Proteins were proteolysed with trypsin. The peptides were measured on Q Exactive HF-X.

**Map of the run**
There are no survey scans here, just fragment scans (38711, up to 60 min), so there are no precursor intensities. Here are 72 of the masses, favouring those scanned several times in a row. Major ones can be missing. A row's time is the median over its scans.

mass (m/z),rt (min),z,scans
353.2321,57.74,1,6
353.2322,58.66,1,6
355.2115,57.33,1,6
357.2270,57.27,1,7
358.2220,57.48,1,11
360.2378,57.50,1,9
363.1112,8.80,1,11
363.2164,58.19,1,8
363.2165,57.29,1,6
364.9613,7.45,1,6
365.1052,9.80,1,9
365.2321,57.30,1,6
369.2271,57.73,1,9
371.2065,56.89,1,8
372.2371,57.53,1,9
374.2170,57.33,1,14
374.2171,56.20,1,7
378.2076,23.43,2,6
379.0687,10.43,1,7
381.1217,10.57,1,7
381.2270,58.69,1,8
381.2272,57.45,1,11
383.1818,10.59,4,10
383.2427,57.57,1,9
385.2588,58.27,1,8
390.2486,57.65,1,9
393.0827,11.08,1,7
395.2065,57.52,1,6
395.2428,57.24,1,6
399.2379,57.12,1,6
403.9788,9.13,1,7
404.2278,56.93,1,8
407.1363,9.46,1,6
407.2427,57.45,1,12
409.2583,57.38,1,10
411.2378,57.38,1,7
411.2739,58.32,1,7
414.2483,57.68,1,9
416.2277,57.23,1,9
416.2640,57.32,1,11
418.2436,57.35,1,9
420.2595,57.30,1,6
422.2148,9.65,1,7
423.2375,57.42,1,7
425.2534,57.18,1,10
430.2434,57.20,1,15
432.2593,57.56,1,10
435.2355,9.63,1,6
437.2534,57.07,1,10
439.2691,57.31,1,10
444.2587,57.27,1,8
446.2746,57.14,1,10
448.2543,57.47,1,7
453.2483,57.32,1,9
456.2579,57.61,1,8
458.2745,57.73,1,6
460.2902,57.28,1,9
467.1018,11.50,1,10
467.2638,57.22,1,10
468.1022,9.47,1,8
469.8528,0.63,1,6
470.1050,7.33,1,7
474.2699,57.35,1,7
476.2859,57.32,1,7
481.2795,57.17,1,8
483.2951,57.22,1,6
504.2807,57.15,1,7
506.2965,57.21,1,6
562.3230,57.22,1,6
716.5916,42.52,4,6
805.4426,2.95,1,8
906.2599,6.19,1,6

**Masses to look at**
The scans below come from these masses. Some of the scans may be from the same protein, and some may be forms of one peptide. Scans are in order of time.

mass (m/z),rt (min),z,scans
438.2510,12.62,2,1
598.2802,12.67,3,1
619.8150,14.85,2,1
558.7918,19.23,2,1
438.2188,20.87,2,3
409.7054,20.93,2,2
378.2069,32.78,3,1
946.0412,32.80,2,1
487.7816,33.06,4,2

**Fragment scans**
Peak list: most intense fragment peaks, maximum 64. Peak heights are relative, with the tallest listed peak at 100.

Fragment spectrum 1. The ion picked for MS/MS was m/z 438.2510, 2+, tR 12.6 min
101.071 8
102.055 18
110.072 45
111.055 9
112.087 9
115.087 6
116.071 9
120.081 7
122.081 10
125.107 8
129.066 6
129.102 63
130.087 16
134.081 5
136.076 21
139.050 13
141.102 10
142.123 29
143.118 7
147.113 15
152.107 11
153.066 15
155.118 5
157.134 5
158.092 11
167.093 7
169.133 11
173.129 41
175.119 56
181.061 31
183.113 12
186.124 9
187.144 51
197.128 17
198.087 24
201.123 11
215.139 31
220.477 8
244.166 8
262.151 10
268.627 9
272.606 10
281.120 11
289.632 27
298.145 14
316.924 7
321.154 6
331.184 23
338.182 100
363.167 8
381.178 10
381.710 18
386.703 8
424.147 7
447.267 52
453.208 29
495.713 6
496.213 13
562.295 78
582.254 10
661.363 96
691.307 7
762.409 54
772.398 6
Sequences that fit:
1. LTVDK(+57.02)SR - 90%
Peak annotations:
101.071 8 ?
102.055 18 ?
110.072 45 ?
111.055 9 ?
112.087 9 R-NH3 immonium
115.087 6 ?
116.071 9 ?
120.081 7 ?
122.081 10 ?
125.107 8 ?
129.066 6 ?
129.102 63 ?
130.087 16 ?
134.081 5 ?
136.076 21 ?
139.050 13 ?
141.102 10 ?
142.123 29 ?
143.118 7 ?
147.113 15 ?
152.107 11 ?
153.066 15 ?
155.118 5 ?
157.134 5 ?
158.092 11 y(1)-NH3
167.093 7 ?
169.133 11 ?
173.129 41 ?
175.119 56 y(1)
181.061 31 ?
183.113 12 ?
186.124 9 ?
187.144 51 a(2)
197.128 17 b(2)-H2O
198.087 24 ?
201.123 11 ?
215.139 31 b(2)
220.477 8 ?
244.166 8 ?
262.151 10 y(2)
268.627 9 ?
272.606 10 ?
281.120 11 ?
289.632 27 ?
298.145 14 ?
316.924 7 ?
321.154 6 ?
331.184 23 y(5)++
338.182 100 ?
363.167 8 ?
381.178 10 ?
381.710 18 y(6)++
386.703 8 ?
424.147 7 ?
447.267 52 y(3)
453.208 29 ?
495.713 6 ?
496.213 13 ?
562.295 78 y(4)
582.254 10 ?
661.363 96 y(5)
691.307 7 ?
762.409 54 y(6)
772.398 6 ?

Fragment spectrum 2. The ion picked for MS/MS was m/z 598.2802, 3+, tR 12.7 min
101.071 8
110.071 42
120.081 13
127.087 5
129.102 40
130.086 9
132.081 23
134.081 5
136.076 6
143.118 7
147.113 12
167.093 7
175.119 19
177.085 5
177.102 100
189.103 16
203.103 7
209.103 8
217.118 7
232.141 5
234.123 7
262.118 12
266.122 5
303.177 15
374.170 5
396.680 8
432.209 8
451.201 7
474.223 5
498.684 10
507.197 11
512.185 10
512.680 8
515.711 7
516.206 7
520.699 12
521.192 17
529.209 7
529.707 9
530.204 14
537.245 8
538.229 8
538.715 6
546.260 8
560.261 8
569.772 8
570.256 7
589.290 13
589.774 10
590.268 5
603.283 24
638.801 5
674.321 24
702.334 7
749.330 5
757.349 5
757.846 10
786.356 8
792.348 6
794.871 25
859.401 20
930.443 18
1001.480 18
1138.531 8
Sequences that fit:
1. (+57.02)-FGQGAHHAAGQAGNEAGR - 85%
Peak annotations:
101.071 8 Q immonium
110.071 42 H immonium
120.081 13 F immonium
127.087 5 ?
129.102 40 ?
130.086 9 ?
132.081 23 ?
134.081 5 ?
136.076 6 ?
143.118 7 ?
147.113 12 ?
167.093 7 ?
175.119 19 y(1)
177.085 5 ?
177.102 100 a(1)
189.103 16 ?
203.103 7 ?
209.103 8 internal-AH
217.118 7 ?
232.141 5 y(2)
234.123 7 a(2)
262.118 12 b(2)
266.122 5 internal-GAH
303.177 15 y(3)
374.170 5 ?
396.680 8 b(7)++
432.209 8 ?
451.201 7 ?
474.223 5 ?
498.684 10 ?
507.197 11 ?
512.185 10 ?
512.680 8 ?
515.711 7 ?
516.206 7 ?
520.699 12 ?
521.192 17 ?
529.209 7 ?
529.707 9 ?
530.204 14 ?
537.245 8 ?
538.229 8 ?
538.715 6 ?
546.260 8 y(5)
560.261 8 b(11)++
569.772 8 y(12)++
570.256 7 ?
589.290 13 ?
589.774 10 ?
590.268 5 ?
603.283 24 y(6)
638.801 5 ?
674.321 24 y(7)
702.334 7 y(15)++
749.330 5 ?
757.349 5 y(16)-H2O++
757.846 10 y(16)-NH3++
786.356 8 y(17)-NH3++
792.348 6 b(7)
794.871 25 y(17)++
859.401 20 y(9)
930.443 18 y(10)
1001.480 18 y(11)
1138.531 8 y(12)

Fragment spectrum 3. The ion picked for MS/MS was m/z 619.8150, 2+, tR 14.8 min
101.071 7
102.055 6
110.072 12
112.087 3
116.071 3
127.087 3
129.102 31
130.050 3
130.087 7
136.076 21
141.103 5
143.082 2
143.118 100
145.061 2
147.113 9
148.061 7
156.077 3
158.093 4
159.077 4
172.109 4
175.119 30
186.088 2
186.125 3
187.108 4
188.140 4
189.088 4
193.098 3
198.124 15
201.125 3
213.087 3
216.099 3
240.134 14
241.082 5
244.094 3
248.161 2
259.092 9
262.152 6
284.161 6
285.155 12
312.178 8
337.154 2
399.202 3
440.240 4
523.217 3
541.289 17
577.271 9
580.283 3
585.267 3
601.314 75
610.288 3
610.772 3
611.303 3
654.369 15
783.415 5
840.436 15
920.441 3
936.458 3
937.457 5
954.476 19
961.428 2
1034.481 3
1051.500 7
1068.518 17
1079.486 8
Sequences that fit:
1. (+57.02)-LNNGEITQHR - 85%
Peak annotations:
101.071 7 Q immonium
102.055 6 E immonium
110.072 12 H immonium
112.087 3 R-NH3 immonium
116.071 3 ?
127.087 3 ?
129.102 31 ?
130.050 3 ?
130.087 7 ?
136.076 21 ?
141.103 5 ?
143.082 2 ?
143.118 100 a(1)
145.061 2 ?
147.113 9 ?
148.061 7 ?
156.077 3 ?
158.093 4 y(1)-NH3
159.077 4 ?
172.109 4 ?
175.119 30 y(1)
186.088 2 ?
186.125 3 ?
187.108 4 ?
188.140 4 ?
189.088 4 ?
193.098 3 ?
198.124 15 ?
201.125 3 ?
213.087 3 ?
216.099 3 ?
240.134 14 ?
241.082 5 ?
244.094 3 ?
248.161 2 ?
259.092 9 ?
262.152 6 ?
284.161 6 ?
285.155 12 b(2)
312.178 8 y(2)
337.154 2 ?
399.202 3 b(3)
440.240 4 y(3)
523.217 3 ?
541.289 17 y(4)
577.271 9 ?
580.283 3 ?
585.267 3 b(5)
601.314 75 ?
610.288 3 ?
610.772 3 ?
611.303 3 precursor-NH3++
654.369 15 y(5)
783.415 5 y(6)
840.436 15 y(7)
920.441 3 ?
936.458 3 y(8)-H2O
937.457 5 y(8)-NH3
954.476 19 y(8)
961.428 2 ?
1034.481 3 ?
1051.500 7 y(9)-NH3
1068.518 17 y(9)
1079.486 8 ?

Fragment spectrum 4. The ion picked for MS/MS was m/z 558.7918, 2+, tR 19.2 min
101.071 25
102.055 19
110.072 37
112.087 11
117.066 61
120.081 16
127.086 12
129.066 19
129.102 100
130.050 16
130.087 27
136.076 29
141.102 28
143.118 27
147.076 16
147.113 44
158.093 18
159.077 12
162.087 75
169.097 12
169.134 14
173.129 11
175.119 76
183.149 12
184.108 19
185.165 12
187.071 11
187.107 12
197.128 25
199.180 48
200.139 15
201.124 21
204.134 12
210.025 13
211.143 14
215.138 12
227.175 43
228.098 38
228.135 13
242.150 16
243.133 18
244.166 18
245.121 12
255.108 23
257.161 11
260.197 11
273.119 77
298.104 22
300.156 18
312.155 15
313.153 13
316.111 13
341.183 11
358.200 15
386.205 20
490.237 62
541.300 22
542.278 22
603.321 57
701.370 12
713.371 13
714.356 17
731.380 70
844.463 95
Sequences that fit:
1. (+57.02)-SQLQISNNR - 70%
Peak annotations:
101.071 25 Q immonium
102.055 19 ?
110.072 37 ?
112.087 11 R-NH3 immonium
117.066 61 a(1)
120.081 16 ?
127.086 12 ?
129.066 19 ?
129.102 100 ?
130.050 16 ?
130.087 27 ?
136.076 29 ?
141.102 28 ?
143.118 27 ?
147.076 16 ?
147.113 44 ?
158.093 18 y(1)-NH3
159.077 12 ?
162.087 75 ?
169.097 12 ?
169.134 14 ?
173.129 11 ?
175.119 76 y(1)
183.149 12 ?
184.108 19 ?
185.165 12 ?
187.071 11 ?
187.107 12 ?
197.128 25 ?
199.180 48 ?
200.139 15 ?
201.124 21 ?
204.134 12 ?
210.025 13 ?
211.143 14 ?
215.138 12 ?
227.175 43 ?
228.098 38 ?
228.135 13 ?
242.150 16 ?
243.133 18 ?
244.166 18 ?
245.121 12 ?
255.108 23 b(2)-H2O
257.161 11 ?
260.197 11 ?
273.119 77 b(2)
298.104 22 ?
300.156 18 ?
312.155 15 ?
313.153 13 ?
316.111 13 ?
341.183 11 ?
358.200 15 ?
386.205 20 b(3)
490.237 62 y(4)
541.300 22 ?
542.278 22 ?
603.321 57 y(5)
701.370 12 ?
713.371 13 y(6)-H2O
714.356 17 y(6)-NH3
731.380 70 y(6)
844.463 95 y(7)

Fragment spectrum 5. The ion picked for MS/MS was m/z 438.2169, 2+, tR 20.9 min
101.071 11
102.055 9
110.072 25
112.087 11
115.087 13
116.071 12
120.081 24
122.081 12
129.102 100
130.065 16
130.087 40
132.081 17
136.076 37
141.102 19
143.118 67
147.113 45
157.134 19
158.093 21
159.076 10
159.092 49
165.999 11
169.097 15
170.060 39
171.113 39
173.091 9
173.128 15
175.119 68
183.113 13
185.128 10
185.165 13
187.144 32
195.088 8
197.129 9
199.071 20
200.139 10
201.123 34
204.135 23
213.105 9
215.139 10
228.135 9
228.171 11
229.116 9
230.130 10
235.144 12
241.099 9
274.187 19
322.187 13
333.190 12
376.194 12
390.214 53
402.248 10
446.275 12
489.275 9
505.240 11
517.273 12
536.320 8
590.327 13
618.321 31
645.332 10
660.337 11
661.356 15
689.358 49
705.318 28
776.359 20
Sequences that fit:
1. VAAED(+57.02)WK - 60%
Peak annotations:
101.071 11 ?
102.055 9 E immonium
110.072 25 ?
112.087 11 ?
115.087 13 ?
116.071 12 ?
120.081 24 ?
122.081 12 ?
129.102 100 y(1)-H2O
130.065 16 ?
130.087 40 y(1)-NH3
132.081 17 ?
136.076 37 ?
141.102 19 ?
143.118 67 a(2)
147.113 45 y(1)
157.134 19 ?
158.093 21 ?
159.076 10 ?
159.092 49 W immonium
165.999 11 ?
169.097 15 ?
170.060 39 ?
171.113 39 b(2)
173.091 9 ?
173.128 15 ?
175.119 68 ?
183.113 13 ?
185.128 10 ?
185.165 13 ?
187.144 32 ?
195.088 8 ?
197.129 9 ?
199.071 20 ?
200.139 10 ?
201.123 34 ?
204.135 23 ?
213.105 9 ?
215.139 10 ?
228.135 9 ?
228.171 11 ?
229.116 9 ?
230.130 10 ?
235.144 12 ?
241.099 9 ?
274.187 19 ?
322.187 13 ?
333.190 12 y(2)
376.194 12 ?
390.214 53 ?
402.248 10 ?
446.275 12 ?
489.275 9 ?
505.240 11 y(3)
517.273 12 ?
536.320 8 ?
590.327 13 ?
618.321 31 ?
645.332 10 ?
660.337 11 ?
661.356 15 ?
689.358 49 ?
705.318 28 y(5)
776.359 20 y(6)

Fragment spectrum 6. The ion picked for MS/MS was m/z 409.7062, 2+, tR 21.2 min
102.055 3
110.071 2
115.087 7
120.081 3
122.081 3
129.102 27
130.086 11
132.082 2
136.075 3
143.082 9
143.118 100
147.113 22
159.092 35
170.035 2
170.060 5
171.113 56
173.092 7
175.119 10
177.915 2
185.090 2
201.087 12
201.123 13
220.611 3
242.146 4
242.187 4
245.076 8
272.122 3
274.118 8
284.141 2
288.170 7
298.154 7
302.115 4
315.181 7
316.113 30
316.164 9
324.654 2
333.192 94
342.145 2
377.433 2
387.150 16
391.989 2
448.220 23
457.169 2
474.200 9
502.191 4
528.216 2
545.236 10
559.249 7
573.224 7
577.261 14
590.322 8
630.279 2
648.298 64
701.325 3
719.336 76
Sequences that fit:
1. VAAEDWK - 99%
Peak annotations:
102.055 3 E immonium
110.071 2 ?
115.087 7 internal-AA-CO
120.081 3 ?
122.081 3 ?
129.102 27 y(1)-H2O
130.086 11 y(1)-NH3
132.082 2 ?
136.075 3 ?
143.082 9 internal-AA
143.118 100 a(2)
147.113 22 y(1)
159.092 35 W immonium
170.035 2 ?
170.060 5 ?
171.113 56 b(2)
173.092 7 internal-AE-CO
175.119 10 ?
177.915 2 ?
185.090 2 ?
201.087 12 internal-AE
201.123 13 ?
220.611 3 ?
242.146 4 b(3)
242.187 4 ?
245.076 8 internal-ED
272.122 3 internal-AAE
274.118 8 internal-DW-CO
284.141 2 ?
288.170 7 ?
298.154 7 ?
302.115 4 internal-DW
315.181 7 y(2)-H2O
316.113 30 internal-AED
316.164 9 y(2)-NH3
324.654 2 y(5)++
333.192 94 y(2)
342.145 2 ?
377.433 2 ?
387.150 16 internal-AAED
391.989 2 ?
448.220 23 y(3)
457.169 2 ?
474.200 9 ?
502.191 4 internal-AEDW
528.216 2 ?
545.236 10 ?
559.249 7 y(4)-H2O
573.224 7 ?
577.261 14 y(4)
590.322 8 ?
630.279 2 ?
648.298 64 y(5)
701.325 3 y(6)-H2O
719.336 76 y(6)

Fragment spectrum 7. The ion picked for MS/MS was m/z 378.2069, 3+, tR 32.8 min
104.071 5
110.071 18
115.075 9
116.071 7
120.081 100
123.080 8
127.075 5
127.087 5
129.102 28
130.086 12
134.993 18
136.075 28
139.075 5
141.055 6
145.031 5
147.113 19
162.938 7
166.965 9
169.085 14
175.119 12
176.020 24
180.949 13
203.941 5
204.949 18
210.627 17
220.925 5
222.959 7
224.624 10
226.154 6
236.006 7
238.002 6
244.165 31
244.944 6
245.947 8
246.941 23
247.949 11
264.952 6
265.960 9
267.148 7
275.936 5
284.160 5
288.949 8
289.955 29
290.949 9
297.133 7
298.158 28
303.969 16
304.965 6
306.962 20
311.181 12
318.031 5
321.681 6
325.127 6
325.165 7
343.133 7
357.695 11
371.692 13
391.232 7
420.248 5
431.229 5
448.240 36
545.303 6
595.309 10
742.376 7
Sequences that fit:
1. (+57.02)-RPHFFFPK - 60%
2. RPH(+57.02)FFFPK - 10%
Peak annotations (top candidate):
104.071 5 ?
110.071 18 H immonium
115.075 9 ?
116.071 7 ?
120.081 100 F immonium
123.080 8 ?
127.075 5 ?
127.087 5 ?
129.102 28 y(1)-H2O
130.086 12 y(1)-NH3
134.993 18 ?
136.075 28 ?
139.075 5 ?
141.055 6 ?
145.031 5 ?
147.113 19 y(1)
162.938 7 ?
166.965 9 ?
169.085 14 ?
175.119 12 ?
176.020 24 ?
180.949 13 ?
203.941 5 ?
204.949 18 ?
210.627 17 ?
220.925 5 ?
222.959 7 ?
224.624 10 b(3)++
226.154 6 y(2)-H2O
236.006 7 ?
238.002 6 ?
244.165 31 y(2)
244.944 6 ?
245.947 8 ?
246.941 23 ?
247.949 11 ?
264.952 6 ?
265.960 9 ?
267.148 7 ?
275.936 5 ?
284.160 5 ?
288.949 8 ?
289.955 29 ?
290.949 9 ?
297.133 7 ?
298.158 28 b(4)++
303.969 16 ?
304.965 6 ?
306.962 20 ?
311.181 12 b(2)
318.031 5 ?
321.681 6 ?
325.127 6 ?
325.165 7 ?
343.133 7 ?
357.695 11 ?
371.692 13 b(5)++
391.232 7 y(3)
420.248 5 a(3)
431.229 5 ?
448.240 36 b(3)
545.303 6 ?
595.309 10 b(4)
742.376 7 b(5)

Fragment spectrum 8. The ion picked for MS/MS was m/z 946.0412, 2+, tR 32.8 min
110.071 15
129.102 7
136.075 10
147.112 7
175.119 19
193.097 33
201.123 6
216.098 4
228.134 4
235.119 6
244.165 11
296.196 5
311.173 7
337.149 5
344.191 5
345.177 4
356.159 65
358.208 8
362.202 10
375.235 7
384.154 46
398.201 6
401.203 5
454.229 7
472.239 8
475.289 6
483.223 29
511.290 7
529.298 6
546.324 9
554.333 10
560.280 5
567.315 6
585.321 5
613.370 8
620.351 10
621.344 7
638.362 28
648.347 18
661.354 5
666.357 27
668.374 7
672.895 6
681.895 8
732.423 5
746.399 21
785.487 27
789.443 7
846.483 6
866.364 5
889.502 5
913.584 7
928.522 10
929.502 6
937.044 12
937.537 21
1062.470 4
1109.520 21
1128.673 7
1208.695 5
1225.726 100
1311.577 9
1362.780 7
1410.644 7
Sequences that fit:
1. LSINTHPSQKPLSITVR - 99%
Peak annotations:
110.071 15 H immonium
129.102 7 ?
136.075 10 ?
147.112 7 ?
175.119 19 y(1)
193.097 33 ?
201.123 6 b(2)
216.098 4 internal-NT
228.134 4 internal-IN
235.119 6 internal-HP
244.165 11 ?
296.196 5 b(3)-H2O
311.173 7 ?
337.149 5 ?
344.191 5 internal-SQK
345.177 4 ?
356.159 65 ?
358.208 8 y(3)-NH3
362.202 10 ?
375.235 7 y(3)
384.154 46 ?
398.201 6 ?
401.203 5 ?
454.229 7 ?
472.239 8 ?
475.289 6 ?
483.223 29 ?
511.290 7 b(5)-H2O
529.298 6 b(5)
546.324 9 ?
554.333 10 ?
560.280 5 ?
567.315 6 ?
585.321 5 ?
613.370 8 y(11)++
620.351 10 ?
621.344 7 ?
638.362 28 a(6)
648.347 18 b(6)-H2O
661.354 5 ?
666.357 27 b(6)
668.374 7 ?
672.895 6 y(12)-H2O++
681.895 8 y(12)++
732.423 5 y(13)++
746.399 21 ?
785.487 27 y(7)
789.443 7 y(14)++
846.483 6 ?
866.364 5 ?
889.502 5 y(16)++
913.584 7 y(8)
928.522 10 ?
929.502 6 ?
937.044 12 precursor-H2O++
937.537 21 precursor-NH3++
1062.470 4 ?
1109.520 21 ?
1128.673 7 y(10)
1208.695 5 y(11)-NH3
1225.726 100 y(11)
1311.577 9 ?
1362.780 7 y(12)
1410.644 7 ?

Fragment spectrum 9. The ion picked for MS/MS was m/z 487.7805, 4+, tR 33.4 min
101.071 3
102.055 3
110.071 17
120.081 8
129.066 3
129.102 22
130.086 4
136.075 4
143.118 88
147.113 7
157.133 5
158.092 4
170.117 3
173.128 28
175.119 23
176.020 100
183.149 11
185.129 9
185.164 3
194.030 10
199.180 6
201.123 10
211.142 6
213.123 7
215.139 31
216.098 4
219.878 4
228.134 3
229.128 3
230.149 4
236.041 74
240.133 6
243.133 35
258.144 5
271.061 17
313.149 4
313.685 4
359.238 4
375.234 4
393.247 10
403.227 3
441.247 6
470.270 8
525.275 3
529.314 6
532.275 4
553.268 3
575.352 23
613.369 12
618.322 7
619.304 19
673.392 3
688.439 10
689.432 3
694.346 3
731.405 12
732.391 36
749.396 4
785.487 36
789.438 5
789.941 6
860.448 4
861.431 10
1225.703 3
Compared with scan 8, the neutral mass is about 57.03 Da heavier. The peaks in common include scan 8's y(1), y(3), y(7), y(11)++ and y(14)++. Moved by the same mass: that scan's b(2) to 258.14.
Sequences that fit:
1. (+57.02)-LSINTHPSQKPLSITVR - 70%
Peak annotations:
101.071 3 Q immonium
102.055 3 ?
110.071 17 H immonium
120.081 8 ?
129.066 3 ?
129.102 22 ?
130.086 4 ?
136.075 4 ?
143.118 88 a(1)
147.113 7 ?
157.133 5 ?
158.092 4 y(1)-NH3
170.117 3 ?
173.128 28 ?
175.119 23 y(1)
176.020 100 ?
183.149 11 ?
185.129 9 ?
185.164 3 ?
194.030 10 ?
199.180 6 ?
201.123 10 ?
211.142 6 ?
213.123 7 ?
215.139 31 ?
216.098 4 ?
219.878 4 ?
228.134 3 ?
229.128 3 ?
230.149 4 a(2)
236.041 74 ?
240.133 6 b(2)-H2O
243.133 35 ?
258.144 5 b(2)
271.061 17 ?
313.149 4 internal-PSQ
313.685 4 ?
359.238 4 ?
375.234 4 y(3)
393.247 10 y(7)++
403.227 3 ?
441.247 6 internal-PSQK
470.270 8 ?
525.275 3 ?
529.314 6 ?
532.275 4 ?
553.268 3 ?
575.352 23 y(5)
613.369 12 y(11)++
618.322 7 ?
619.304 19 ?
673.392 3 y(12)-NH3++
688.439 10 y(6)
689.432 3 ?
694.346 3 ?
731.405 12 ?
732.391 36 ?
749.396 4 ?
785.487 36 y(7)
789.438 5 y(14)++
789.941 6 y(14)++ M+1
860.448 4 ?
861.431 10 ?
1225.703 3 ?

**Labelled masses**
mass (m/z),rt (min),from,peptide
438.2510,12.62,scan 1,LTVDK(+57.02)SR
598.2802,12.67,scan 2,(+57.02)-FGQGAHHAAGQAGNEAGR
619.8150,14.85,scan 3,(+57.02)-LNNGEITQHR
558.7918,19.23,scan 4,(+57.02)-SQLQISNNR (uncertain)
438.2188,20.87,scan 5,VAAED(+57.02)WK (uncertain)
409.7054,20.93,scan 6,VAAEDWK
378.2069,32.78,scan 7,(+57.02)-RPHFFFPK (uncertain)
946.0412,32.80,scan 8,LSINTHPSQKPLSITVR
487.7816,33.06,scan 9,(+57.02)-LSINTHPSQKPLSITVR (uncertain)